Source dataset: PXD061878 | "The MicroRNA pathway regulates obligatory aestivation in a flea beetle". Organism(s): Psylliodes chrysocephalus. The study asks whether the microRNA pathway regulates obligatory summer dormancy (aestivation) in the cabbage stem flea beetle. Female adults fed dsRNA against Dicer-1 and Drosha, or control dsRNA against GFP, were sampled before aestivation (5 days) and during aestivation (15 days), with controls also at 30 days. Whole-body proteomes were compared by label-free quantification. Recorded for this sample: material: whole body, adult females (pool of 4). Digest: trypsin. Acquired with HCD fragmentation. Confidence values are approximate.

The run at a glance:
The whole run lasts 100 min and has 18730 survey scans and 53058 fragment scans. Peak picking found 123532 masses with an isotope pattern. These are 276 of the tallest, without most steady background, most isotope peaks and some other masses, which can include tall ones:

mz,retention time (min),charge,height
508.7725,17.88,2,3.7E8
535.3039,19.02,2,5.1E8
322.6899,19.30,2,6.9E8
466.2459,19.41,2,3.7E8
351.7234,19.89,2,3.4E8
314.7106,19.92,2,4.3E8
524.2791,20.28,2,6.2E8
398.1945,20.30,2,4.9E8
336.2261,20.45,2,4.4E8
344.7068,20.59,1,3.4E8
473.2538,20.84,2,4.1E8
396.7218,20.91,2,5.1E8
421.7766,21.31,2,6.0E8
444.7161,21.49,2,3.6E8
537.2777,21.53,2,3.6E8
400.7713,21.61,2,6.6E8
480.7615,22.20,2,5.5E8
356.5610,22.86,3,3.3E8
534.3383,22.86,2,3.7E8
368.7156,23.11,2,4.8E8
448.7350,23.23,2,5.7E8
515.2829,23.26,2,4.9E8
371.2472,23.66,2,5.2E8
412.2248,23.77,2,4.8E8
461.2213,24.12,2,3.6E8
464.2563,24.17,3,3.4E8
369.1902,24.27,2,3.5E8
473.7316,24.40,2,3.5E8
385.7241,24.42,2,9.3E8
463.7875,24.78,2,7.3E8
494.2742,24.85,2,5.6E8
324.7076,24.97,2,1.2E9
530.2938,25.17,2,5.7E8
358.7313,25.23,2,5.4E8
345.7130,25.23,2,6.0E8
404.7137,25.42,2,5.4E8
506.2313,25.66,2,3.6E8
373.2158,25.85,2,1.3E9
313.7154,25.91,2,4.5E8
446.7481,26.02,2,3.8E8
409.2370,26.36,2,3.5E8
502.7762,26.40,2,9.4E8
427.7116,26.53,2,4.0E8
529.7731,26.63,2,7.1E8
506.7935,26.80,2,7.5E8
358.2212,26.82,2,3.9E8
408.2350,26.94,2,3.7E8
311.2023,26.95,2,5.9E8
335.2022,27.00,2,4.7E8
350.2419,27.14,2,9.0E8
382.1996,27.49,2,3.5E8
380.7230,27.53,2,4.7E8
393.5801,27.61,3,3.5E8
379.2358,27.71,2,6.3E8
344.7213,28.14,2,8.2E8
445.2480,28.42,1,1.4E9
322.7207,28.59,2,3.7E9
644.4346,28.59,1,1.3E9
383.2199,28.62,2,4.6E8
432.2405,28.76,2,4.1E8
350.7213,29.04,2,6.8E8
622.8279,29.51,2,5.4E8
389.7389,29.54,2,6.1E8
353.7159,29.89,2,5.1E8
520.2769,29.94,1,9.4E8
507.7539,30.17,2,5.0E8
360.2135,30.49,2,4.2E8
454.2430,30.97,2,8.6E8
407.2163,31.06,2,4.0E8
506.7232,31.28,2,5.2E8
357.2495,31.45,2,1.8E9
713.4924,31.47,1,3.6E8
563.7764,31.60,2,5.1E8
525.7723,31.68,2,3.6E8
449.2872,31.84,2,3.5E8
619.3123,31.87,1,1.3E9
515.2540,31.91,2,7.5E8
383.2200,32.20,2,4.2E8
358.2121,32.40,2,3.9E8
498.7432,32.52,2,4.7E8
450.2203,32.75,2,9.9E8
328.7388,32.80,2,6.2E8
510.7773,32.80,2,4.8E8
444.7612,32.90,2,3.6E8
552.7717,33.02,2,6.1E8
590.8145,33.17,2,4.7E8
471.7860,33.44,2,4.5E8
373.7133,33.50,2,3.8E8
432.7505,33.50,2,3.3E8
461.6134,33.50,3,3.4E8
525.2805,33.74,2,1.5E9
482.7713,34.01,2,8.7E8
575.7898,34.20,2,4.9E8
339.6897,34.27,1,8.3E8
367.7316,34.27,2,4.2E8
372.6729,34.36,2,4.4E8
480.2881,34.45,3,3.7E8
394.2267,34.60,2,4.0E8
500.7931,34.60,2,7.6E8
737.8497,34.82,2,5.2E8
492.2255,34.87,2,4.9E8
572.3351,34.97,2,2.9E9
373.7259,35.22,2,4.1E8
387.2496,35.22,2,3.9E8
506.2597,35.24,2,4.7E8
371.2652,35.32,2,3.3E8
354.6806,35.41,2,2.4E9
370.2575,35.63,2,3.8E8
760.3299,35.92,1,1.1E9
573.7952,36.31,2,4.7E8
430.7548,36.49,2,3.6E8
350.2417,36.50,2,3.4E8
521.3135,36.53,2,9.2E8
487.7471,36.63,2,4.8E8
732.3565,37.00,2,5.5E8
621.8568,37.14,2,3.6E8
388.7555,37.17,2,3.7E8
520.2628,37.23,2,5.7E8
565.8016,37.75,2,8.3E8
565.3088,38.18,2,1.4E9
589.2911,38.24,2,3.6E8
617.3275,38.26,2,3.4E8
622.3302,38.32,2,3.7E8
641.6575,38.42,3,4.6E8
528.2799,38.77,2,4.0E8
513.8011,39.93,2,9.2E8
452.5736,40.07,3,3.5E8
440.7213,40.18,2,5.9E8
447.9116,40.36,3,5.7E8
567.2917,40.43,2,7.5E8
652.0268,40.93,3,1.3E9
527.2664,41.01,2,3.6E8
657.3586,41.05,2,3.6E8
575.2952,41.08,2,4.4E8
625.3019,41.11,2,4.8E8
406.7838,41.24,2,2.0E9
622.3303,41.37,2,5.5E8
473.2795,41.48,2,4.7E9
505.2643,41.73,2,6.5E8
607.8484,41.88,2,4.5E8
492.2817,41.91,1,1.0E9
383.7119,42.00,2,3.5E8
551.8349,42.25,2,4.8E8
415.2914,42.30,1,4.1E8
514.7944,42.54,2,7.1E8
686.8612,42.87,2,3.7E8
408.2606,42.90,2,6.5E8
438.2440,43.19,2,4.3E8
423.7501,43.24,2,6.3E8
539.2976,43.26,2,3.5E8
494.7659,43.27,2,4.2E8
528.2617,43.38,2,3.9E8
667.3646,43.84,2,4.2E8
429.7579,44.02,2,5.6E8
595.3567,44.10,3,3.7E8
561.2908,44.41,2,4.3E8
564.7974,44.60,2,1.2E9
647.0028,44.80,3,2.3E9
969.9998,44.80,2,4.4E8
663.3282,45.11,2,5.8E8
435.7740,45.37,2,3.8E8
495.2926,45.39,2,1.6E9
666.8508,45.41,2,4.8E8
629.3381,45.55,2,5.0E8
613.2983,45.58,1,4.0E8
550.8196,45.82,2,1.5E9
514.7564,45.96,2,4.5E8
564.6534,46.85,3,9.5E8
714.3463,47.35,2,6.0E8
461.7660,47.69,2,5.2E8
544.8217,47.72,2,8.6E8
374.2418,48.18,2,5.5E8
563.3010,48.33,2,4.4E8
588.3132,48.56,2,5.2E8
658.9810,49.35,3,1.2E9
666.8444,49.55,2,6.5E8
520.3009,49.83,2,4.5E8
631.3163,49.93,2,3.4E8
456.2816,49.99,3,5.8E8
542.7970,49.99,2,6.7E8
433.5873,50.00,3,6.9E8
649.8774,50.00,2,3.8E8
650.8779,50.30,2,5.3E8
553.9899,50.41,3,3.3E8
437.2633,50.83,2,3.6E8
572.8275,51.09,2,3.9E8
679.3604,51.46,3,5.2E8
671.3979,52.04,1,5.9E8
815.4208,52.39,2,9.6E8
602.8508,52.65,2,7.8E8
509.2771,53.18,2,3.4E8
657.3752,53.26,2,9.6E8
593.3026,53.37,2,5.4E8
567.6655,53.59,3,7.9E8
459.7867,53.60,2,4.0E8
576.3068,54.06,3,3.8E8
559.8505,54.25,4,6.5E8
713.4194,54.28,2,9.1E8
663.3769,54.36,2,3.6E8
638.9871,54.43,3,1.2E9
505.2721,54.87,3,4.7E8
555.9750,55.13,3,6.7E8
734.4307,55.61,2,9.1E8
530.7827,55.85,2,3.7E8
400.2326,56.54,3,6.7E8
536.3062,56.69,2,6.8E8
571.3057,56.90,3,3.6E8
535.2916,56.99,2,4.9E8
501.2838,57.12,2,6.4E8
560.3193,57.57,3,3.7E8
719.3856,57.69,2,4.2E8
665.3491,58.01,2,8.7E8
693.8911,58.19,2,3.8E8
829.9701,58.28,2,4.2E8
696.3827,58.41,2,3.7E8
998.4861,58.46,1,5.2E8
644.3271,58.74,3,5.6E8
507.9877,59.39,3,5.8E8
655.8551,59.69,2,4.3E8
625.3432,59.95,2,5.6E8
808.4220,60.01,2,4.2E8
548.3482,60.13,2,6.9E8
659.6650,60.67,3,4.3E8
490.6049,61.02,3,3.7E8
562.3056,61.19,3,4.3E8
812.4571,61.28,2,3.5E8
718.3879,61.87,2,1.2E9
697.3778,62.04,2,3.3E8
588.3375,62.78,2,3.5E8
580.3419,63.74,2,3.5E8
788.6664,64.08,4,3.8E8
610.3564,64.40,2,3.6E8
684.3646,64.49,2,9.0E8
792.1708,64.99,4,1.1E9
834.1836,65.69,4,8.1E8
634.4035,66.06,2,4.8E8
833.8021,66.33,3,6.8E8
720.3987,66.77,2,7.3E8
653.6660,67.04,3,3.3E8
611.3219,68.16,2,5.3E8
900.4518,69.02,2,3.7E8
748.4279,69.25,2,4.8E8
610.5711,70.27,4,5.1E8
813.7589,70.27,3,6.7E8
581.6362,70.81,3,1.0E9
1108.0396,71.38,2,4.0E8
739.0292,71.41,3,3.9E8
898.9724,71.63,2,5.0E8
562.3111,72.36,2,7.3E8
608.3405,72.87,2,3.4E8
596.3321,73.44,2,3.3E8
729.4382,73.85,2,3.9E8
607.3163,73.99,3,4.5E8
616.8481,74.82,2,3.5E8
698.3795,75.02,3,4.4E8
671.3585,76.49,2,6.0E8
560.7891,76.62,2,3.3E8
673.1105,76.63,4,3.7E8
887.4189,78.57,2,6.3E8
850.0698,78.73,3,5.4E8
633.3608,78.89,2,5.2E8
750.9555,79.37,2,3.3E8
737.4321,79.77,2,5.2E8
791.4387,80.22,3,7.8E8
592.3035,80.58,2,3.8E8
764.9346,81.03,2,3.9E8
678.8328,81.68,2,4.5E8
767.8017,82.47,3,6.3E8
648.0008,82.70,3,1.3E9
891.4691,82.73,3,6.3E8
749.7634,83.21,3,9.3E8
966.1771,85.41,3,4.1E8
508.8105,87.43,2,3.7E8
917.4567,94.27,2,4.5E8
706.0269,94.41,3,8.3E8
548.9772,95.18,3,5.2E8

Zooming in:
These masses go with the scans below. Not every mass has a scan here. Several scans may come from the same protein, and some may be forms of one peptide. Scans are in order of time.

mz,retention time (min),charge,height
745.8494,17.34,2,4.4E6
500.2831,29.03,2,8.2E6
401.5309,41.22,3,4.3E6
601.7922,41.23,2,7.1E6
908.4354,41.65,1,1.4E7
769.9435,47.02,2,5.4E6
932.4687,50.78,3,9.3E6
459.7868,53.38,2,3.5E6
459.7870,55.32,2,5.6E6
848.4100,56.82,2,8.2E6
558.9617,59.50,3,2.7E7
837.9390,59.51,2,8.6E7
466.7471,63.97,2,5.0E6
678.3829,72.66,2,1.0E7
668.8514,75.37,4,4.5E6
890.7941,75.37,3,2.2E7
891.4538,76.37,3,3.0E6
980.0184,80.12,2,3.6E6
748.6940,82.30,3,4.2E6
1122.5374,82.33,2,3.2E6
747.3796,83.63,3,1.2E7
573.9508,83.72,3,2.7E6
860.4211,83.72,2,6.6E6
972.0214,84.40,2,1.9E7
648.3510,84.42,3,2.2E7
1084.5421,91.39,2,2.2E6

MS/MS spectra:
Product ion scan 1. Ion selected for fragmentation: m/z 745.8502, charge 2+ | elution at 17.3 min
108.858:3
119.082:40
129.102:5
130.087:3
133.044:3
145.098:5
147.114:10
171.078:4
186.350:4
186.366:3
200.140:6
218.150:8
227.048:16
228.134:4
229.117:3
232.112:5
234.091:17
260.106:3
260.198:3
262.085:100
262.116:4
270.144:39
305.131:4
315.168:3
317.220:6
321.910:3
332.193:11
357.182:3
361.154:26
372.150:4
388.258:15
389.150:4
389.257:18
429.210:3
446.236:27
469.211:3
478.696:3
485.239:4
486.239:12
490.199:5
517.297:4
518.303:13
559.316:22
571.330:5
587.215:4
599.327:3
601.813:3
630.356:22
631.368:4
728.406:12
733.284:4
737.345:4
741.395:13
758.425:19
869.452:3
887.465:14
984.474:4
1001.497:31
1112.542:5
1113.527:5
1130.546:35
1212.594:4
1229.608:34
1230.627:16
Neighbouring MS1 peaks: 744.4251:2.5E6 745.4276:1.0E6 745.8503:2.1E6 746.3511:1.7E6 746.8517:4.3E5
Sequence: TC[Carbamidomethyl]VENEQALNNAK 99%
From: Sidoreflexin (PSYICH_LOCUS7714, A0A9P0CYQ5)
Fragment ions: 147.11 is y1 | 218.15 is y2 | 332.19 is y3 | 446.24 is y4 | 559.32 is y5 | 630.36 is y6 | 758.43 is y7 | 887.47 is y8 | 1001.50 is y9 | 1130.55 is y10 | 1229.61 is y11 | 262.09 is b2 | 361.15 is b3 | 490.20 is b4 | 733.28 is b6 | 129.10 is y1-H2O | 130.09 is y1-NH3 | 200.14 is y2-H2O | 315.17 is y3-NH3 | 429.21 is y4-NH3 | 741.40 is y7-NH3 | 869.45 is y8-H2O | 984.47 is y9-NH3 | 1112.54 is y10-H2O | 1113.53 is y10-NH3 | 1212.59 is y11-NH3 | 587.22 is b5-NH3 | 234.09 is a2 | 737.35 is precursor-NH3^2+ | 228.13 is internal LN | 229.12 is internal VE | 232.11 is internal C[Carbamidomethyl]V-CO | 260.11 is internal C[Carbamidomethyl]V | 372.15 is internal NEQ | 389.15 is internal C[Carbamidomethyl]VE | 133.04 is Imm-C(cam)

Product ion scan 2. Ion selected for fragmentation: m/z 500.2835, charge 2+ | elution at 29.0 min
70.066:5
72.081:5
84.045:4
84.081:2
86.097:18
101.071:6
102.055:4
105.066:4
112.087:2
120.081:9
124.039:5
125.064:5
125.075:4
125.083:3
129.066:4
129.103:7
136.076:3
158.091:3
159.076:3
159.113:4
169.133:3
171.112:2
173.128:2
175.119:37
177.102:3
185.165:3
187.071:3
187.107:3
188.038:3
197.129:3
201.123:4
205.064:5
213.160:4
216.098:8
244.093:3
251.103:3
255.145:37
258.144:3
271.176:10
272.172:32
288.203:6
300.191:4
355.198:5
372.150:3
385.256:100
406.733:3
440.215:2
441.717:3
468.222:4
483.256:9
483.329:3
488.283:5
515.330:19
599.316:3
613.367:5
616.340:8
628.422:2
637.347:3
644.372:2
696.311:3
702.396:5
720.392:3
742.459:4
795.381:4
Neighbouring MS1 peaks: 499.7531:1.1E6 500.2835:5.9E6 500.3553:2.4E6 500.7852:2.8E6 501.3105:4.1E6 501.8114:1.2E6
Sequence: AGENIGALVR 95%
From: Elongation factor Tu, mitochondrial (PSYICH_LOCUS14047, A0A9P0D4M1)
Fragment ions: 175.12 is y1 | 515.33 is y5 | 742.46 is y7 | 129.07 is b2 | 372.15 is b4 | 158.09 is y1-NH3 | 101.07 is a2 | 72.08 is Imm-V | 84.05 is Imm-E-H2O | 86.10 is Imm-L/I | 102.06 is Imm-E | 112.09 is Imm-R-NH3

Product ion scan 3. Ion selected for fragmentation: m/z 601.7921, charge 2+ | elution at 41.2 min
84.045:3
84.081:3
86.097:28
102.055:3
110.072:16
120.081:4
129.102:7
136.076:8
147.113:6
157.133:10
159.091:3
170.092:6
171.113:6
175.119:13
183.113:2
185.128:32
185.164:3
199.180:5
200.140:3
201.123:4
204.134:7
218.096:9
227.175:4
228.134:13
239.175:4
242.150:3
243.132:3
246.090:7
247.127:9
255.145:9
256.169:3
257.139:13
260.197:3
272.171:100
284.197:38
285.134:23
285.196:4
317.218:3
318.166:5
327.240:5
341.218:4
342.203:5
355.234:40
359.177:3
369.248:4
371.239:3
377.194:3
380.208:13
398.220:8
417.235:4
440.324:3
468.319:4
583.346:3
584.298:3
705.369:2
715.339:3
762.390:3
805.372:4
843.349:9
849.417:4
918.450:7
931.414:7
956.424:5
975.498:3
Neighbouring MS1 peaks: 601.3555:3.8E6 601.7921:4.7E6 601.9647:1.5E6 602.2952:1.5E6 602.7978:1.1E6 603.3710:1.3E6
Sequence: HFLWMTDPR 99%
From: Sidoreflexin (PSYICH_LOCUS7714, A0A9P0CYQ5)
Fragment ions: 175.12 is y1 | 272.17 is y2 | 805.37 is y6 | 918.45 is y7 | 285.13 is b2 | 398.22 is b3 | 584.30 is b4 | 715.34 is b5 | 931.41 is b7 | 255.15 is y2-NH3 | 380.21 is b3-H2O | 257.14 is a2 | 86.10 is Imm-L/I | 110.07 is Imm-H | 120.08 is Imm-F | 159.09 is Imm-W

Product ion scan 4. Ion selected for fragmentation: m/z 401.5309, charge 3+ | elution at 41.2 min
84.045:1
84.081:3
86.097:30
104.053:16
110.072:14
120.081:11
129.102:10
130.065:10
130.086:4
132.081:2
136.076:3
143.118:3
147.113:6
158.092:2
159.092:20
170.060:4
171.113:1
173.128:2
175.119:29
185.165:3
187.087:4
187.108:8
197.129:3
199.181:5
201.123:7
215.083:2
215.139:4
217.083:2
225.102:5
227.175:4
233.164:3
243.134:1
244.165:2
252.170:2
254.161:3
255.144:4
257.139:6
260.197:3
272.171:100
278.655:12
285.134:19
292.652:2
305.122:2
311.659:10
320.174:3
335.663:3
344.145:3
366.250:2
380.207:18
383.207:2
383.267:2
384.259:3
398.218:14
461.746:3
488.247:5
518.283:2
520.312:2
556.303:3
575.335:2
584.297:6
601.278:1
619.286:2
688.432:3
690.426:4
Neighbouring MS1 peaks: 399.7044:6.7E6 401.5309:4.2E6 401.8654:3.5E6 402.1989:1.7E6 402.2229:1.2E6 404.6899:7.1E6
The same neutral mass as scan 3, at another charge and at about the same time. Shared peaks include that scan's b2, b3, b4, y1 and y2.
Sequence: HFLWMTDPR 99%
From: Sidoreflexin (PSYICH_LOCUS7714, A0A9P0CYQ5)
Fragment ions: 175.12 is y1 | 272.17 is y2 | 488.25 is y4 | 619.29 is y5 | 285.13 is b2 | 398.22 is b3 | 584.30 is b4 | 292.65 is b4^2+ | 158.09 is y1-NH3 | 254.16 is y2-H2O | 255.14 is y2-NH3 | 601.28 is y5-H2O | 380.21 is b3-H2O | 257.14 is a2 | 556.30 is a4 | 217.08 is internal TD | 86.10 is Imm-L/I | 104.05 is Imm-M | 110.07 is Imm-H | 120.08 is Imm-F | 159.09 is Imm-W

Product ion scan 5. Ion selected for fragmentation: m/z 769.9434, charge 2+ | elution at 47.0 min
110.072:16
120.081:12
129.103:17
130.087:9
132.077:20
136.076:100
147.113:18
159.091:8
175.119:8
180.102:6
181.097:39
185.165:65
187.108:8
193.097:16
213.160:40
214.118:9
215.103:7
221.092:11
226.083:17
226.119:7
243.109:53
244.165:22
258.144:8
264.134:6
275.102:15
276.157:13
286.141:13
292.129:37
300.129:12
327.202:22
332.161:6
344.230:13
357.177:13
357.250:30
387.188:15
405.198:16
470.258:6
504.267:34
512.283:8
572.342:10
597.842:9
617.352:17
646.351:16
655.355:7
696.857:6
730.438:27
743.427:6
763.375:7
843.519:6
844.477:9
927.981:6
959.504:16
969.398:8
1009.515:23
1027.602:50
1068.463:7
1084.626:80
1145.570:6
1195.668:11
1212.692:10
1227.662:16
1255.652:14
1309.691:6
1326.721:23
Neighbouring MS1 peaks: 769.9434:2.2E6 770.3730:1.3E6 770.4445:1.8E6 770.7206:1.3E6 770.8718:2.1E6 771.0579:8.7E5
Sequence: IVNQGPSILIVEEK 99%
From: MTOR-associated protein MEAK7 (PSYICH_LOCUS11550, A0A9P0D2E5)
Fragment ions: 147.11 is y1 | 276.16 is y2 | 405.20 is y3 | 504.27 is y4 | 617.35 is y5 | 730.44 is y6 | 843.52 is y7 | 1027.60 is y9 | 1084.63 is y10 | 1212.69 is y11 | 1326.72 is y12 | 213.16 is b2 | 327.20 is b3 | 512.28 is b5 | 129.10 is y1-H2O | 130.09 is y1-NH3 | 258.14 is y2-H2O | 387.19 is y3-H2O | 1195.67 is y11-NH3 | 597.84 is y11-H2O^2+ | 1309.69 is y12-NH3 | 655.36 is y12-NH3^2+ | 185.17 is a2 | 214.12 is internal VN | 243.11 is internal NQ | 300.13 is internal NQG

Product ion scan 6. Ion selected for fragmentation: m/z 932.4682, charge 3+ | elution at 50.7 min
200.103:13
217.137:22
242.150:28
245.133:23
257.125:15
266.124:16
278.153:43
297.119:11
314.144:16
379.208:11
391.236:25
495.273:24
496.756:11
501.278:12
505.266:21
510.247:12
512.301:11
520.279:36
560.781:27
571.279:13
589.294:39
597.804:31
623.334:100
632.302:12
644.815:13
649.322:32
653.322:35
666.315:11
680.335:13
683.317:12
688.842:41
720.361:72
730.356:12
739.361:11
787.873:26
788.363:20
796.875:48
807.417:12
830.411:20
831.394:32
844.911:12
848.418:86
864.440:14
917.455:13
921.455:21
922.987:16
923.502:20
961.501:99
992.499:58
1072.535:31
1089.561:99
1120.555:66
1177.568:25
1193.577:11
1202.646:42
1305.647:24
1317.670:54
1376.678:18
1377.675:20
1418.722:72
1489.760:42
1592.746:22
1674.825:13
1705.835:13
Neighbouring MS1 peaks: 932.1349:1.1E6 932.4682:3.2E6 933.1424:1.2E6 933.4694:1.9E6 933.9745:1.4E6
Sequence: IMIHQPSGGAQGQATDIQIQAEEIMK isolated at M+1 99%
From: ATP-dependent Clp protease proteolytic subunit (PSYICH_LOCUS4541, A0A9P0GB64)
Fragment ions: 278.15 is y2 | 391.24 is y3 | 520.28 is y4 | 649.32 is y5 | 720.36 is y6 | 848.42 is y7 | 961.50 is y8 | 1089.56 is y9 | 1202.65 is y10 | 1317.67 is y11 | 1418.72 is y12 | 1489.76 is y13 | 1674.83 is y15 | 245.13 is b2 | 495.27 is b4 | 623.33 is b5 | 807.42 is b7 | 864.44 is b8 | 921.46 is b9 | 992.50 is b10 | 496.76 is b10^2+ | 1120.56 is b11 | 560.78 is b11^2+ | 1177.57 is b12 | 589.29 is b12^2+ | 1305.65 is b13 | 653.32 is b13^2+ | 1376.68 is b14 | 688.84 is b14^2+ | 739.36 is b15^2+ | 1592.75 is b16 | 796.88 is b16^2+ | 1705.84 is b17 | 917.46 is b18^2+ | 632.30 is y5-NH3 | 830.41 is y7-H2O | 831.39 is y7-NH3 | 1072.54 is y9-NH3 | 644.82 is b13-NH3^2+ | 680.34 is b14-NH3^2+ | 730.36 is b15-H2O^2+ | 787.87 is b16-H2O^2+ | 788.36 is b16-NH3^2+ | 844.91 is b17-NH3^2+ | 1193.58 is b23-H2O^2+ | 217.14 is a2 | 200.10 is internal AQ | 242.15 is internal IQ | 257.13 is internal GAQ | 266.12 is internal HQ | 314.14 is internal QGQ | 379.21 is internal IHQ | 510.25 is internal MIHQ | 1377.68 is b14 isotope

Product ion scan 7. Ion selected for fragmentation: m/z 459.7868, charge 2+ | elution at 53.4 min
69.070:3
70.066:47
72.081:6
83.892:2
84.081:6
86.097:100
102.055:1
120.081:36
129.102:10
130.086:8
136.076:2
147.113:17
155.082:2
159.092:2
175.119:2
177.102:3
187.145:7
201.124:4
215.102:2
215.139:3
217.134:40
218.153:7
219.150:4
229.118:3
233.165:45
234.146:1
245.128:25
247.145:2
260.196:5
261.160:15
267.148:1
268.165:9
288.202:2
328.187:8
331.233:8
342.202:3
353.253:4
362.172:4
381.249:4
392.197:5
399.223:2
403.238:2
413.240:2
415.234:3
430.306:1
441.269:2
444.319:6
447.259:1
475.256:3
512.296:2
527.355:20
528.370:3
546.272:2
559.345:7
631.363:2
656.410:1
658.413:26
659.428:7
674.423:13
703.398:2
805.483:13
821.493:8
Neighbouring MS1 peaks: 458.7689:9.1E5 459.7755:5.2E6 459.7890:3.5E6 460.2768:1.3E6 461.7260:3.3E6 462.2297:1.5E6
Sequence: IFVDILAK 99%
From: Uncharacterized protein (PSYICH_LOCUS10589, A0A9P0D3H4)
Fragment ions: 147.11 is y1 | 218.15 is y2 | 331.23 is y3 | 444.32 is y4 | 559.35 is y5 | 658.41 is y6 | 805.48 is y7 | 261.16 is b2 | 475.26 is b4 | 129.10 is y1-H2O | 130.09 is y1-NH3 | 201.12 is y2-NH3 | 233.17 is a2 | 447.26 is a4 | 215.10 is internal VD | 219.15 is internal FV-CO | 229.12 is internal DI | 247.15 is internal FV | 328.19 is internal VDI | 342.20 is internal DIL | 362.17 is internal FVD | 413.24 is internal DILA | 441.27 is internal VDIL | 72.08 is Imm-V | 84.08 is Imm-K-NH3 | 86.10 is Imm-L/I | 120.08 is Imm-F

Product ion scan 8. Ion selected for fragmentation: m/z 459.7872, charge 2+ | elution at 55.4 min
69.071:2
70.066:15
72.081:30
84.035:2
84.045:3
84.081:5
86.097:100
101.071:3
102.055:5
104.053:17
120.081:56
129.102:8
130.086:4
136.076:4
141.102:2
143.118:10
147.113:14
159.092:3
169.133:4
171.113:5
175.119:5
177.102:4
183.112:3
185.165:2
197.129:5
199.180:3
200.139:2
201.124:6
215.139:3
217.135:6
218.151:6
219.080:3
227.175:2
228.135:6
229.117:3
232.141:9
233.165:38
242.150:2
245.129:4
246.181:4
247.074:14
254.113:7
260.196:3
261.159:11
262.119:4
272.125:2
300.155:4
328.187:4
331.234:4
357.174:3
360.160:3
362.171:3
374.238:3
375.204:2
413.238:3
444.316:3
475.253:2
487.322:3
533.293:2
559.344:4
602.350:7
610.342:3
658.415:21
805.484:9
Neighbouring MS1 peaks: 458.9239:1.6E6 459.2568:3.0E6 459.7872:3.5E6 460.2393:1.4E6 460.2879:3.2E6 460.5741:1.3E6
Same precursor as scan 7, but 2 min later. The peaks in common include that scan's b4, y1, y2, y3, y4, y5, y6 and y7.
Sequence: IFVDILAK 99%
From: Uncharacterized protein (PSYICH_LOCUS10589, A0A9P0D3H4)
Fragment ions: 147.11 is y1 | 218.15 is y2 | 331.23 is y3 | 444.32 is y4 | 559.34 is y5 | 658.42 is y6 | 805.48 is y7 | 261.16 is b2 | 475.25 is b4 | 129.10 is y1-H2O | 130.09 is y1-NH3 | 200.14 is y2-H2O | 201.12 is y2-NH3 | 233.17 is a2 | 199.18 is internal IL-CO | 227.18 is internal IL | 229.12 is internal DI | 328.19 is internal VDI | 362.17 is internal FVD | 413.24 is internal DILA | 72.08 is Imm-V | 84.08 is Imm-K-NH3 | 86.10 is Imm-L/I | 120.08 is Imm-F

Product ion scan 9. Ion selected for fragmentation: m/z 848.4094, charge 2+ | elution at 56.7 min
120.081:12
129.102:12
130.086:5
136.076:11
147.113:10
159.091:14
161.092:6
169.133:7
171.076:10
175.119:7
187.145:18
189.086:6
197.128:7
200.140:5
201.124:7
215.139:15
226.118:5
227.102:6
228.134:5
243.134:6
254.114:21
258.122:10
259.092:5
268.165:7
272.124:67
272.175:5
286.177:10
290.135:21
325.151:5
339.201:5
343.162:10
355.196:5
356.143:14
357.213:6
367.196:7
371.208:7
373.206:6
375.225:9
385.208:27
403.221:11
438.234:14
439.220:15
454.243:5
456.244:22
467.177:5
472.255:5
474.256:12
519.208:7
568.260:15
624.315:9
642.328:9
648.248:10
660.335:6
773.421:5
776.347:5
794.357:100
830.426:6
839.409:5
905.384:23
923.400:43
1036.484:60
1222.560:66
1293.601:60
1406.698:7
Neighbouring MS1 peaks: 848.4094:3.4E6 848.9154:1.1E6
Sequence: TSTIAWLEPEEYEK 99%
From: Sidoreflexin (PSYICH_LOCUS7714, A0A9P0CYQ5)
Fragment ions: 147.11 is y1 | 439.22 is y3 | 568.26 is y4 | 794.36 is y6 | 923.40 is y7 | 1036.48 is y8 | 1222.56 is y9 | 1293.60 is y10 | 1406.70 is y11 | 189.09 is b2 | 290.14 is b3 | 403.22 is b4 | 474.26 is b5 | 660.34 is b6 | 773.42 is b7 | 129.10 is y1-H2O | 130.09 is y1-NH3 | 776.35 is y6-H2O | 905.38 is y7-H2O | 171.08 is b2-H2O | 272.12 is b3-H2O | 385.21 is b4-H2O | 456.24 is b5-H2O | 642.33 is b6-H2O | 161.09 is a2 | 375.23 is a4 | 839.41 is precursor-H2O^2+ | 187.15 is internal TI-CO | 197.13 is internal TI-H2O | 215.14 is internal TI | 227.10 is internal EP | 243.13 is internal LE | 258.12 is internal AW | 259.09 is internal EE | 268.17 is internal TIA-H2O | 286.18 is internal TIA | 356.14 is internal EPE | 371.21 is internal IAW | 373.21 is internal STIA | 472.26 is internal TIAW | 519.21 is internal PEEY | 648.25 is internal PEEYE | 136.08 is Imm-Y | 159.09 is Imm-W

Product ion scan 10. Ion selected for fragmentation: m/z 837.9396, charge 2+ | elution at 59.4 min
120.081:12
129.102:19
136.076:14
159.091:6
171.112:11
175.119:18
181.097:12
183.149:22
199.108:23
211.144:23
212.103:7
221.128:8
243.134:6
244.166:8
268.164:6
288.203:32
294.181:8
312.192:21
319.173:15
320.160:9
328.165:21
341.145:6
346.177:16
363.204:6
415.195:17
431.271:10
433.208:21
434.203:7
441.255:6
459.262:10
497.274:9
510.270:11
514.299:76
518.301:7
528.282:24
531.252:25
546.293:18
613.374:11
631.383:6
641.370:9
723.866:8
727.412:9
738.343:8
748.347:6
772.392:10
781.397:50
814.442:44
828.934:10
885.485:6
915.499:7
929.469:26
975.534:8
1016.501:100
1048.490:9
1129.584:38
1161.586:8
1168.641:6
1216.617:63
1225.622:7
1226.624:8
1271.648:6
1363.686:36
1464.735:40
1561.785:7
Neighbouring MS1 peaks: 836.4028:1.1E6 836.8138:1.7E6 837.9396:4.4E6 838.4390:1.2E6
Sequence: IPTFSISDSNVPEIR 99%
From: Uncharacterized protein (PSYICH_LOCUS10589, A0A9P0D3H4)
Fragment ions: 175.12 is y1 | 288.20 is y2 | 514.30 is y4 | 727.41 is y6 | 814.44 is y7 | 929.47 is y8 | 1016.50 is y9 | 1129.58 is y10 | 1216.62 is y11 | 1363.69 is y12 | 1464.74 is y13 | 1561.79 is y14 | 781.40 is y14^2+ | 211.14 is b2 | 312.19 is b3 | 459.26 is b4 | 546.29 is b5 | 1161.59 is b11 | 497.27 is y4-NH3 | 723.87 is y13-H2O^2+ | 772.39 is y14-H2O^2+ | 294.18 is b3-H2O | 528.28 is b5-H2O | 641.37 is b6-H2O | 183.15 is a2 | 518.30 is a5 | 828.93 is precursor-H2O^2+ | 171.11 is internal PT-CO | 181.10 is internal PT-H2O | 199.11 is internal PT | 243.13 is internal EI | 328.17 is internal PTF-H2O | 346.18 is internal PTF | 433.21 is internal PTFS | 120.08 is Imm-F

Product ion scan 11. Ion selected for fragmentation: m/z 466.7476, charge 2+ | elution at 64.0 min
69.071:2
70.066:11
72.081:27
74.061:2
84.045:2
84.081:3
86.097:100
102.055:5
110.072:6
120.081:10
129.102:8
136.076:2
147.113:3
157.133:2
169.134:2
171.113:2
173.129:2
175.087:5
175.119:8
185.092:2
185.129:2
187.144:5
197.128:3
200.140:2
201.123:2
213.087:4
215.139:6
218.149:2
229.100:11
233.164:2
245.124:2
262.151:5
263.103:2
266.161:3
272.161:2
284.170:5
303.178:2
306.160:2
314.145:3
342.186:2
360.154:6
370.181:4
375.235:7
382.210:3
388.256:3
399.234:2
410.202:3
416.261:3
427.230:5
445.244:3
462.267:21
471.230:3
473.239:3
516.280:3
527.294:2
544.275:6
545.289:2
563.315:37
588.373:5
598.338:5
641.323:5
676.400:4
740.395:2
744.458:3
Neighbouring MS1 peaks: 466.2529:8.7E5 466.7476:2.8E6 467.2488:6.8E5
Sequence: C[Pyro-carbamidomethyl]IITSLSR 75%
From: 3'(2'),5'-bisphosphate nucleotidase 1 (PSYICH_LOCUS13808, A0A9P0D2V0), if the peptide is right
Fragment ions: 175.12 is y1 | 262.15 is y2 | 375.24 is y3 | 462.27 is y4 | 563.32 is y5 | 676.40 is y6 | 370.18 is b3 | 471.23 is b4 | 245.12 is y2-NH3 | 445.24 is y4-NH3 | 229.10 is a2 | 342.19 is a3 | 173.13 is internal SL-CO | 187.14 is internal IT-CO | 197.13 is internal IT-H2O | 201.12 is internal SL | 215.14 is internal IT | 74.06 is Imm-T | 86.10 is Imm-L/I

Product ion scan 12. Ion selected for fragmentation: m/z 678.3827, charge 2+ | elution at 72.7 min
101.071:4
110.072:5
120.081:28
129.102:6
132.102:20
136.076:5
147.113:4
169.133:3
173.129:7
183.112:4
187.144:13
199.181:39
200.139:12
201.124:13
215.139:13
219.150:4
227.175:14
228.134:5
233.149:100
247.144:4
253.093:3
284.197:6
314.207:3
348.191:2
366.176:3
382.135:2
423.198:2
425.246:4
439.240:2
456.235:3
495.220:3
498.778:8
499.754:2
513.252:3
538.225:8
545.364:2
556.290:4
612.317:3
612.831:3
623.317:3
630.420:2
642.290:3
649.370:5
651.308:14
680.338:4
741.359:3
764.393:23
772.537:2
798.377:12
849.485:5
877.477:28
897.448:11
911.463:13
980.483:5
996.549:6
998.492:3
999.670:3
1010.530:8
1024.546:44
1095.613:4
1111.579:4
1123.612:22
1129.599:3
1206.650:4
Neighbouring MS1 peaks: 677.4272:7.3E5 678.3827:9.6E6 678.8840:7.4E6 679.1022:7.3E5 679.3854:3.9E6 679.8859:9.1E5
Sequence: M[Oxidation]LLYGFRITPK isolated at M+1 30%
From: Elongation factor Tu, mitochondrial (PSYICH_LOCUS14047, A0A9P0D4M1), if the peptide is right
Fragment ions: 147.11 is y1 | 741.36 is b6 | 897.45 is b7 | 1010.53 is b8 | 1111.58 is b9 | 556.29 is b9^2+ | 120.08 is Imm-F | 136.08 is Imm-Y

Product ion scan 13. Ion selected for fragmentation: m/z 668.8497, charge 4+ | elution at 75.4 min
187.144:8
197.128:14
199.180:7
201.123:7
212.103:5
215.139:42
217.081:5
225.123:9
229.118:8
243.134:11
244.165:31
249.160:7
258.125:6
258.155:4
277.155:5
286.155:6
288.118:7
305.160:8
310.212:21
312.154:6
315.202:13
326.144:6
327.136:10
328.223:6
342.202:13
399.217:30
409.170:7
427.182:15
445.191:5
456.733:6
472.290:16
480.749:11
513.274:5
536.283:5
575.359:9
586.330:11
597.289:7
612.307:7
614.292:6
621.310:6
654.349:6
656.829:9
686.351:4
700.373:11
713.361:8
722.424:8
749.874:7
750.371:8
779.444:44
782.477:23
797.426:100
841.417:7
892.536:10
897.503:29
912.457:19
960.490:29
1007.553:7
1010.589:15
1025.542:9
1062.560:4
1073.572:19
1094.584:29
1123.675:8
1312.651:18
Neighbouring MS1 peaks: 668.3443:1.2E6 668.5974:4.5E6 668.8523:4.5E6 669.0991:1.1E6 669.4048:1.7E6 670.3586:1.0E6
Sequence: YELHAVQALSEAWVLYPNNPLSR isolated at M+2 99%
From: Uncharacterized protein (PSYICH_LOCUS10589, A0A9P0D3H4)
Fragment ions: 472.29 is y4 | 586.33 is y5 | 700.37 is y6 | 797.43 is y7 | 399.22 is y7^2+ | 960.49 is y8 | 480.75 is y8^2+ | 1073.57 is y9 | 614.29 is b5 | 713.36 is b6 | 841.42 is b7 | 912.46 is b8 | 456.73 is b8^2+ | 1025.54 is b9 | 513.27 is b9^2+ | 621.31 is b11^2+ | 1312.65 is b12 | 656.83 is b12^2+ | 749.87 is b13^2+ | 612.31 is b11-H2O^2+ | 201.12 is internal LS | 212.10 is internal PN | 215.14 is internal EL-CO | 217.08 is internal SE | 225.12 is internal EL-H2O | 243.13 is internal EL | 249.16 is internal LY-CO | 258.13 is internal AW | 277.16 is internal LY | 286.16 is internal WV | 288.12 is internal SEA | 326.14 is internal PNN | 536.28 is internal PNNPL | 750.37 is b13^2+ isotope

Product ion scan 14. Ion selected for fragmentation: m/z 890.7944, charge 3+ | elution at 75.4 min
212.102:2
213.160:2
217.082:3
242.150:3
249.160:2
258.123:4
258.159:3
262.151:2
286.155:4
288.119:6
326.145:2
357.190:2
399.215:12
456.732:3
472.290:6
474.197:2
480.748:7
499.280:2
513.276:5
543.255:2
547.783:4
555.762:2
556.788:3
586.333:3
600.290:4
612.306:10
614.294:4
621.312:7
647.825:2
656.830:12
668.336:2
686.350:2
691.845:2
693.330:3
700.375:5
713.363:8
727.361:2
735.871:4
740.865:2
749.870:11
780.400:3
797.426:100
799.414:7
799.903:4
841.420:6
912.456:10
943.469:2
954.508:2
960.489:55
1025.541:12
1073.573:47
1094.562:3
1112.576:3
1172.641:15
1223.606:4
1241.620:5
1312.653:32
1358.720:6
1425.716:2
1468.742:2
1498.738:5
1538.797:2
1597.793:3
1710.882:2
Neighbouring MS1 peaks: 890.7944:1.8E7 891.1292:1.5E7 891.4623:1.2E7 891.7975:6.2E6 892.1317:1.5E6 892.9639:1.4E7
Sequence: YELHAVQALSEAWVLYPNNPLSR 99%
From: Uncharacterized protein (PSYICH_LOCUS10589, A0A9P0D3H4)
Fragment ions: 262.15 is y2 | 472.29 is y4 | 586.33 is y5 | 700.38 is y6 | 797.43 is y7 | 399.22 is y7^2+ | 960.49 is y8 | 480.75 is y8^2+ | 1073.57 is y9 | 1172.64 is y10 | 1358.72 is y11 | 543.26 is b4 | 614.29 is b5 | 713.36 is b6 | 841.42 is b7 | 912.46 is b8 | 456.73 is b8^2+ | 1025.54 is b9 | 513.28 is b9^2+ | 1112.58 is b10 | 556.79 is b10^2+ | 1241.62 is b11 | 621.31 is b11^2+ | 1312.65 is b12 | 656.83 is b12^2+ | 1498.74 is b13 | 749.87 is b13^2+ | 1597.79 is b14 | 1710.88 is b15 | 780.40 is y7-NH3 | 943.47 is y8-NH3 | 1094.56 is b10-H2O | 547.78 is b10-H2O^2+ | 1223.61 is b11-H2O | 612.31 is b11-H2O^2+ | 647.83 is b12-H2O^2+ | 740.87 is b13-H2O^2+ | 212.10 is internal PN | 213.16 is internal VL | 217.08 is internal SE | 258.12 is internal AW | 258.16 is internal WV-CO | 286.16 is internal WV | 288.12 is internal SEA | 326.15 is internal PNN | 357.19 is internal AWV | 474.20 is internal SEAW

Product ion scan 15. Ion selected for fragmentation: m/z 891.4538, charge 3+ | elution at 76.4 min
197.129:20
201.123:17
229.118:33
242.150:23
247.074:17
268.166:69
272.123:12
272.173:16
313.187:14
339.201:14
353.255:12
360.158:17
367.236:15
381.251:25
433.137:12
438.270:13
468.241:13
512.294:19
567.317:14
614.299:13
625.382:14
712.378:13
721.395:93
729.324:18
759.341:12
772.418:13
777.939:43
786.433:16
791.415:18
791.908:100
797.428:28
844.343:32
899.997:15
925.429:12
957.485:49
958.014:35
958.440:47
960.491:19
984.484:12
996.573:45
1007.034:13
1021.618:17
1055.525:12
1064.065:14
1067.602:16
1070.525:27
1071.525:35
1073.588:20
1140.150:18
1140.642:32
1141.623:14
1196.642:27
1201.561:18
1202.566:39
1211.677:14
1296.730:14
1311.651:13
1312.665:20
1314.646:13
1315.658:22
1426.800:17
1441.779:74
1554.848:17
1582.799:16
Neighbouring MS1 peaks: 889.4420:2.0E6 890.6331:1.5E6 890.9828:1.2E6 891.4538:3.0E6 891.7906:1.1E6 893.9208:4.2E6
Sequence: IDMDANVDMILPGEHGTVYVTLLR 90%
From: Elongation factor Tu, mitochondrial (PSYICH_LOCUS14047, A0A9P0D4M1)
Fragment ions: 1021.62 is y9 | 1441.78 is y13 | 721.40 is y13^2+ | 1554.85 is y14 | 777.94 is y14^2+ | 900.00 is y16^2+ | 1007.03 is y18^2+ | 1064.07 is y19^2+ | 229.12 is b2 | 360.16 is b3 | 759.34 is b7 | 1140.64 is y10-H2O | 1141.62 is y10-NH3 | 712.38 is y13-H2O^2+ | 201.12 is a2 | 268.17 is internal LPG | 381.25 is internal ILPG | 433.14 is internal DMDA
Probable co-eluting peptide: VVPGLLMLLDDNNNPR (2+), giving 272.17 is y2 | 614.30 is y5 | 729.32 is y6 | 1070.53 is y9 | 1201.56 is y10 | 1314.65 is y11

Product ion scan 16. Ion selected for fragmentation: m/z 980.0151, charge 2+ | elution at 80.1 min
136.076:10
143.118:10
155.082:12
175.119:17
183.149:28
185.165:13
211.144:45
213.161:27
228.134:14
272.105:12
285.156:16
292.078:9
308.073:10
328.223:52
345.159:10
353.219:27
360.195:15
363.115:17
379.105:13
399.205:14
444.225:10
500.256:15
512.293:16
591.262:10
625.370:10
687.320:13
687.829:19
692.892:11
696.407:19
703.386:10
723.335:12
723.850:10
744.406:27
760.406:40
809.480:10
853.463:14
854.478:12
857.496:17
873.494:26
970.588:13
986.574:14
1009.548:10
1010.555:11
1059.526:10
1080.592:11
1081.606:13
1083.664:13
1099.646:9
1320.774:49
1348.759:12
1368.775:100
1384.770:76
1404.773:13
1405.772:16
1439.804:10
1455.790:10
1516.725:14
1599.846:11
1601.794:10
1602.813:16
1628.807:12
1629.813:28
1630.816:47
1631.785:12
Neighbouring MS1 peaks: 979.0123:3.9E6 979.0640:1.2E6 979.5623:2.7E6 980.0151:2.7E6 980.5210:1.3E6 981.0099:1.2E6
Sequence: IVM[Oxidation]C[Carbamidomethyl]APGMLILPVIMER 98%
From: Sidoreflexin (PSYICH_LOCUS7714, A0A9P0CYQ5)
Fragment ions: 175.12 is y1 | 744.41 is y6 | 857.50 is y7 | 970.59 is y8 | 1083.66 is y9 | 1368.78 is y12 | 1439.80 is y13 | 1599.85 is y14 | 213.16 is b2 | 360.20 is b3 | 591.26 is b5 | 185.17 is a2 | 399.21 is internal PGML | 512.29 is internal PGMLI

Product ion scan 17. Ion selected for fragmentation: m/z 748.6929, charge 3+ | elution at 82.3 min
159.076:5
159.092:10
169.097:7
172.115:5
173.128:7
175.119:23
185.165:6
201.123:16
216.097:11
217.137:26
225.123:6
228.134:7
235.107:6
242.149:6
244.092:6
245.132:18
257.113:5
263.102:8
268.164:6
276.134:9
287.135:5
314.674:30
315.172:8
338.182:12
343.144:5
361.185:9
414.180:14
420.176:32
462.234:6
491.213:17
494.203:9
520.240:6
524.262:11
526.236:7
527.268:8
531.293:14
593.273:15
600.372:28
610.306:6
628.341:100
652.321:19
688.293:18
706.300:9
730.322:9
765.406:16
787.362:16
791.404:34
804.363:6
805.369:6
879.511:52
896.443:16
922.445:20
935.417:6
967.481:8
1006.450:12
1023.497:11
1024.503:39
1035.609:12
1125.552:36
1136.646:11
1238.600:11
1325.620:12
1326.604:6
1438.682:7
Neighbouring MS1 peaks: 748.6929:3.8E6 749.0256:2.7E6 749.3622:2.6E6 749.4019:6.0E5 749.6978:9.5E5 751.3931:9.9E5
Sequence: MSFQVPGGMAITGAMLQWYR 90%
From: Sidoreflexin (PSYICH_LOCUS7714, A0A9P0CYQ5)
Fragment ions: 175.12 is y1 | 338.18 is y2 | 524.26 is y3 | 652.32 is y4 | 765.41 is y5 | 896.44 is y6 | 967.48 is y7 | 1024.50 is y8 | 1125.55 is y9 | 494.20 is b4 | 593.27 is b5 | 804.36 is b8 | 935.42 is b9 | 1006.45 is b10 | 730.32 is b7-NH3 | 343.14 is internal PGGM | 414.18 is internal PGGMA | 462.23 is internal SFQV | 527.27 is internal PGGMAI | 159.09 is Imm-W

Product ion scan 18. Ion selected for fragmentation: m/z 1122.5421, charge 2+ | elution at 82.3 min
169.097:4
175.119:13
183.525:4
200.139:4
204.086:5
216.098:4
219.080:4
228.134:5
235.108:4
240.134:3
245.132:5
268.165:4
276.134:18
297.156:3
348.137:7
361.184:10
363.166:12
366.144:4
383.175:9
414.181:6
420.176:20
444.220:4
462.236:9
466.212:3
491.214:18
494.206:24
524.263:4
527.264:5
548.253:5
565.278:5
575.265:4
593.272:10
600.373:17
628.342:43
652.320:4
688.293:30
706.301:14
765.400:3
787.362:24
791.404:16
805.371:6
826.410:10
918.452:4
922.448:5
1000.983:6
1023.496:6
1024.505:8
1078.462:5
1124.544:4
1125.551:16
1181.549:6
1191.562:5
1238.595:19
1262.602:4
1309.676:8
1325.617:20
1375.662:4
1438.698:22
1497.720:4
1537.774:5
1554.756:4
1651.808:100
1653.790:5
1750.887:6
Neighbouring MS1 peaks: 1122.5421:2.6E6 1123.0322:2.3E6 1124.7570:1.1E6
The same neutral mass as scan 17, in a different charge state and at about the same time. Recurring here: that scan's b4, b5, y1, y3, y4, y5, y8 and y9.
Sequence: MSFQVPGGMAITGAMLQWYR 99%
From: Sidoreflexin (PSYICH_LOCUS7714, A0A9P0CYQ5)
Fragment ions: 175.12 is y1 | 524.26 is y3 | 652.32 is y4 | 765.40 is y5 | 1024.51 is y8 | 1125.55 is y9 | 1309.68 is y11 | 1497.72 is y13 | 1554.76 is y14 | 1651.81 is y15 | 826.41 is y15^2+ | 1750.89 is y16 | 219.08 is b2 | 366.14 is b3 | 494.21 is b4 | 593.27 is b5 | 348.14 is b3-H2O | 575.27 is b5-H2O | 466.21 is a4 | 565.28 is a5 | 363.17 is internal SFQ | 414.18 is internal PGGMA | 462.24 is internal SFQV | 527.26 is internal PGGMAI

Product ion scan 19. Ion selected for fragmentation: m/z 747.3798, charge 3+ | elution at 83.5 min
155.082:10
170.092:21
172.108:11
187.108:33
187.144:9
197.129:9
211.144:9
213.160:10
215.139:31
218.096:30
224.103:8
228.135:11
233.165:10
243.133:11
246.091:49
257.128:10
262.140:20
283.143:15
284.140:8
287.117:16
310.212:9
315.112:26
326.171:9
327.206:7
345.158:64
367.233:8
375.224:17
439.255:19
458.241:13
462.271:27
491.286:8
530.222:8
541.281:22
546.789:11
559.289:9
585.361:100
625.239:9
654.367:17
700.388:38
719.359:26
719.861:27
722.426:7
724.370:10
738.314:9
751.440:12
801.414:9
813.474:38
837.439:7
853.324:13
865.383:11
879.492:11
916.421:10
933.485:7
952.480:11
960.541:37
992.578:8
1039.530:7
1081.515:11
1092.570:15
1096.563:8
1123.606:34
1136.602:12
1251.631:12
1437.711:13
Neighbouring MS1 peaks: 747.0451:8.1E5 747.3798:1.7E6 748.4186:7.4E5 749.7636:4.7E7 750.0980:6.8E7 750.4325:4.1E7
Sequence: not identified

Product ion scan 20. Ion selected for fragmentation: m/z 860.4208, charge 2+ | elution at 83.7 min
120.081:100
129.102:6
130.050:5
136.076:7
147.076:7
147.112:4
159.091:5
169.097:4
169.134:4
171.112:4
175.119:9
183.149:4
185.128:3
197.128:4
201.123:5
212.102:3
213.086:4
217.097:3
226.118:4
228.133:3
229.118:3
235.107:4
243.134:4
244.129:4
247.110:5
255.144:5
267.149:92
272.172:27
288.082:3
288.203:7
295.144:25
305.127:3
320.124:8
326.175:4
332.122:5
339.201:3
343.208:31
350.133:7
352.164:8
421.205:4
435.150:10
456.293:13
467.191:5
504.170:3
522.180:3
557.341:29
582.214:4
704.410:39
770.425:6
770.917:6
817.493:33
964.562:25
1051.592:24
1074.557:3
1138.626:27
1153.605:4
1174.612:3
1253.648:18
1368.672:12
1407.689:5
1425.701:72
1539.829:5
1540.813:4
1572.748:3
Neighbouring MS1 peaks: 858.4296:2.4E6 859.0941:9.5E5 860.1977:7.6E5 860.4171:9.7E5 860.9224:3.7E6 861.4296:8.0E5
Sequence: FFGDDSSFLFTLAPR 99%
From: MTOR-associated protein MEAK7 (PSYICH_LOCUS11550, A0A9P0D2E5)
Fragment ions: 175.12 is y1 | 272.17 is y2 | 343.21 is y3 | 456.29 is y4 | 557.34 is y5 | 704.41 is y6 | 817.49 is y7 | 964.56 is y8 | 1051.59 is y9 | 1138.63 is y10 | 1253.65 is y11 | 1368.67 is y12 | 1425.70 is y13 | 295.14 is b2 | 352.16 is b3 | 467.19 is b4 | 582.21 is b5 | 255.14 is y2-NH3 | 1407.69 is y13-H2O | 267.15 is a2 | 169.10 is internal AP | 185.13 is internal LA | 217.10 is internal SF-H2O | 235.11 is internal SF | 288.08 is internal GDD | 320.12 is internal FGD | 435.15 is internal FGDD | 120.08 is Imm-F

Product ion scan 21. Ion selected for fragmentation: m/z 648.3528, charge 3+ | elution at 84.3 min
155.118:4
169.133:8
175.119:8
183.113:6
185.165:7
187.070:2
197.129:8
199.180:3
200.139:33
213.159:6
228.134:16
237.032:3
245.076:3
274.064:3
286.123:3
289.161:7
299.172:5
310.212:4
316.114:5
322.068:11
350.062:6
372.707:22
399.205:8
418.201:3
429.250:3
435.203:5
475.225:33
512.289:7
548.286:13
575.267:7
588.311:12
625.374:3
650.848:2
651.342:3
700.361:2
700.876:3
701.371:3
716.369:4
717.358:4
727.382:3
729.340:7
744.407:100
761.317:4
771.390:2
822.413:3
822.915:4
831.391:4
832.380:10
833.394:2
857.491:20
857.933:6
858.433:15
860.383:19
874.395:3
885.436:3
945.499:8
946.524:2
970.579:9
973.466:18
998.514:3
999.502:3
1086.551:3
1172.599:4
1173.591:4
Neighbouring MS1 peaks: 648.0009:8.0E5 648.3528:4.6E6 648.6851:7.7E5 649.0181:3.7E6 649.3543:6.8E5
Relative to scan 16, the neutral mass is about 15.98 Da lighter. The peaks in common include scan 16's b2, y1, y6, y7 and y8.
Sequence: IVMC[Carbamidomethyl]APGMLILPVIMER 99%
From: Sidoreflexin (PSYICH_LOCUS7714, A0A9P0CYQ5)
Fragment ions: 175.12 is y1 | 435.20 is y3 | 548.29 is y4 | 744.41 is y6 | 372.71 is y6^2+ | 857.49 is y7 | 429.25 is y7^2+ | 970.58 is y8 | 213.16 is b2 | 575.27 is b5 | 729.34 is b7 | 860.38 is b8 | 973.47 is b9 | 1086.55 is b10 | 727.38 is y6-NH3 | 185.17 is a2 | 169.13 is internal PV-CO | 197.13 is internal PV | 286.12 is internal PGM | 310.21 is internal LPV | 399.21 is internal PGML | 512.29 is internal PGMLI | 625.37 is internal PGMLIL

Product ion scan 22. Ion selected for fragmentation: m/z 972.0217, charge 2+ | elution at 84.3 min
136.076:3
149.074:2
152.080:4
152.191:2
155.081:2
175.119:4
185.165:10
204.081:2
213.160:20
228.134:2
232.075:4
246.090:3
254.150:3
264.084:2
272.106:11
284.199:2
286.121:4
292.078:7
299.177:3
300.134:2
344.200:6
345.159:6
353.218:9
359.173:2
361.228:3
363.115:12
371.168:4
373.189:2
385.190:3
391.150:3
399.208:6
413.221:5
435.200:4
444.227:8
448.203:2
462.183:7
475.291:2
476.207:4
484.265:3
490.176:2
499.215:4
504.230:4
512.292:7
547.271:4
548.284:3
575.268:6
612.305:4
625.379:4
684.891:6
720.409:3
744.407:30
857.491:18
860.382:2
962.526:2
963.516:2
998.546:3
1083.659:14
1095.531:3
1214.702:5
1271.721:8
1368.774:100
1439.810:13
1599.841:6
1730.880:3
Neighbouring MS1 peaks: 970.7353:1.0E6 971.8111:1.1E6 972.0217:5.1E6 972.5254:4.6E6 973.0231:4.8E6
The same neutral mass as scan 21, at another charge and at about the same time. Shared peaks include that scan's b2, b5, b8, y1, y3, y4, y6 and y7.
Sequence: IVMC[Carbamidomethyl]APGMLILPVIMER 99%
From: Sidoreflexin (PSYICH_LOCUS7714, A0A9P0CYQ5)
Fragment ions: 175.12 is y1 | 435.20 is y3 | 548.28 is y4 | 744.41 is y6 | 857.49 is y7 | 1083.66 is y9 | 1214.70 is y10 | 1271.72 is y11 | 1368.77 is y12 | 684.89 is y12^2+ | 1439.81 is y13 | 720.41 is y13^2+ | 1599.84 is y14 | 1730.88 is y15 | 213.16 is b2 | 344.20 is b3 | 504.23 is b4 | 575.27 is b5 | 860.38 is b8 | 185.17 is a2 | 547.27 is a5 | 963.52 is precursor-NH3^2+ | 155.08 is internal PG | 204.08 is internal C[Carbamidomethyl]A-CO | 232.08 is internal C[Carbamidomethyl]A | 264.08 is internal MC[Carbamidomethyl]-CO | 286.12 is internal PGM | 292.08 is internal MC[Carbamidomethyl] | 363.12 is internal MC[Carbamidomethyl]A | 391.15 is internal VMC[Carbamidomethyl] | 399.21 is internal PGML | 462.18 is internal VMC[Carbamidomethyl]A | 512.29 is internal PGMLI

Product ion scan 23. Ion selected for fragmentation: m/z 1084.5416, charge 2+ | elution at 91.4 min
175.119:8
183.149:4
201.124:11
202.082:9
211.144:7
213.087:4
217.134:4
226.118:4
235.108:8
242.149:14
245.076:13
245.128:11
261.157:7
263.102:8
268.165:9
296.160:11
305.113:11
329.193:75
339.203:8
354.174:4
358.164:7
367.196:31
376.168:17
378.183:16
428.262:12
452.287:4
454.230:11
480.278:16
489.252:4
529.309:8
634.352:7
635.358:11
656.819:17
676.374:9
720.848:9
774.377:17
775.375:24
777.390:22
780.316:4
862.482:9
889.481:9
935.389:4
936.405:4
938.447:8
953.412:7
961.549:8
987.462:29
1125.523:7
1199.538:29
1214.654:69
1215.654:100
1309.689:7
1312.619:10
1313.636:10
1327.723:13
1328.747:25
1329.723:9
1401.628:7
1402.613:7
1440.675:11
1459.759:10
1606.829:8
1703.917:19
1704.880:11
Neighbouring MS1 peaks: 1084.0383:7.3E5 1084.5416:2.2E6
Sequence: DFNSPFMLPIDNVFTVPGR isolated at M+2 85%; or DFN[Deamidated]SPFMLPIDNVFTVPGR isolated at M+1 15%
From: Elongation factor Tu, mitochondrial (PSYICH_LOCUS14047, A0A9P0D4M1)
Fragment ions under the best match: 175.12 is y1 | 329.19 is y3 | 428.26 is y4 | 529.31 is y5 | 676.37 is y6 | 889.48 is y8 | 1214.65 is y11 | 1327.72 is y12 | 263.10 is b2 | 935.39 is b8-NH3 | 235.11 is a2 | 376.17 is internal PFM | 489.25 is internal PFML | 1215.65 is y11 isotope

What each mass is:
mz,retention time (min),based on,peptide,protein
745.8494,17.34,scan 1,TC[Carbamidomethyl]VENEQALNNAK,Sidoreflexin (A0A9P0CYQ5)
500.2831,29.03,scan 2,AGENIGALVR,"Elongation factor Tu, mitochondrial (A0A9P0D4M1)"
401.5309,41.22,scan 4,HFLWMTDPR,Sidoreflexin (A0A9P0CYQ5)
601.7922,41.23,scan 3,HFLWMTDPR,Sidoreflexin (A0A9P0CYQ5)
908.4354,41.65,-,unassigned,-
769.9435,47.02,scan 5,IVNQGPSILIVEEK,MTOR-associated protein MEAK7 (A0A9P0D2E5)
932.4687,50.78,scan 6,IMIHQPSGGAQGQATDIQIQAEEIMK isolated at M+1,ATP-dependent Clp protease proteolytic subunit (A0A9P0GB64)
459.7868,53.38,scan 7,IFVDILAK,Uncharacterized protein (A0A9P0D3H4)
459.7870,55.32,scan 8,IFVDILAK,Uncharacterized protein (A0A9P0D3H4)
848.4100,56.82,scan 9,TSTIAWLEPEEYEK,Sidoreflexin (A0A9P0CYQ5)
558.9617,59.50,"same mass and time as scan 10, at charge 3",IPTFSISDSNVPEIR,Uncharacterized protein (A0A9P0D3H4)
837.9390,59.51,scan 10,IPTFSISDSNVPEIR,Uncharacterized protein (A0A9P0D3H4)
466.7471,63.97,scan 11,C[Pyro-carbamidomethyl]IITSLSR (uncertain),"3'(2'),5'-bisphosphate nucleotidase 1 (A0A9P0D2V0), if the peptide is right"
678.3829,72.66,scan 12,M[Oxidation]LLYGFRITPK isolated at M+1 (only a guess),"Elongation factor Tu, mitochondrial (A0A9P0D4M1), if the peptide is right"
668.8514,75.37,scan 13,YELHAVQALSEAWVLYPNNPLSR isolated at M+2,Uncharacterized protein (A0A9P0D3H4)
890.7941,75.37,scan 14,YELHAVQALSEAWVLYPNNPLSR,Uncharacterized protein (A0A9P0D3H4)
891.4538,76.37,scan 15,IDMDANVDMILPGEHGTVYVTLLR,"Elongation factor Tu, mitochondrial (A0A9P0D4M1)"
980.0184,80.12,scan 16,IVM[Oxidation]C[Carbamidomethyl]APGMLILPVIMER,Sidoreflexin (A0A9P0CYQ5)
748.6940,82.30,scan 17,MSFQVPGGMAITGAMLQWYR,Sidoreflexin (A0A9P0CYQ5)
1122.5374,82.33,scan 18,MSFQVPGGMAITGAMLQWYR,Sidoreflexin (A0A9P0CYQ5)
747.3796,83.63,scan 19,unassigned,-
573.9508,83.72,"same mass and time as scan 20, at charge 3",FFGDDSSFLFTLAPR,MTOR-associated protein MEAK7 (A0A9P0D2E5)
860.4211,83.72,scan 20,FFGDDSSFLFTLAPR,MTOR-associated protein MEAK7 (A0A9P0D2E5)
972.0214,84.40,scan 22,IVMC[Carbamidomethyl]APGMLILPVIMER,Sidoreflexin (A0A9P0CYQ5)
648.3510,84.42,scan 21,IVMC[Carbamidomethyl]APGMLILPVIMER,Sidoreflexin (A0A9P0CYQ5)
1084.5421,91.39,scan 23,DFNSPFMLPIDNVFTVPGR isolated at M+2,"Elongation factor Tu, mitochondrial (A0A9P0D4M1)"

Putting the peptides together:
- Scans 1, 3, 4, 9, 16, 17, 18, 21 and 22: 5 peptides of Sidoreflexin (PSYICH_LOCUS7714, A0A9P0CYQ5). These scans cover residues 23-44, 89-108, 231-247 and 292-305 of its 324 residues.
- Scans 2, 15 and 23: 3 peptides of Elongation factor Tu, mitochondrial (PSYICH_LOCUS14047, A0A9P0D4M1). These scans cover residues 255-273, 320-329 and 391-414 of its 456 residues. Scan 12 may belong here too.
- Scans 5 and 20: 2 peptides of MTOR-associated protein MEAK7 (PSYICH_LOCUS11550, A0A9P0D2E5). These scans cover residues 290-303 and 322-336 of its 466 residues.
- Scans 7, 8, 10, 13 and 14: 3 peptides of Uncharacterized protein (PSYICH_LOCUS10589, A0A9P0D3H4). These scans cover residues 21-58 and 92-99 of its 111 residues.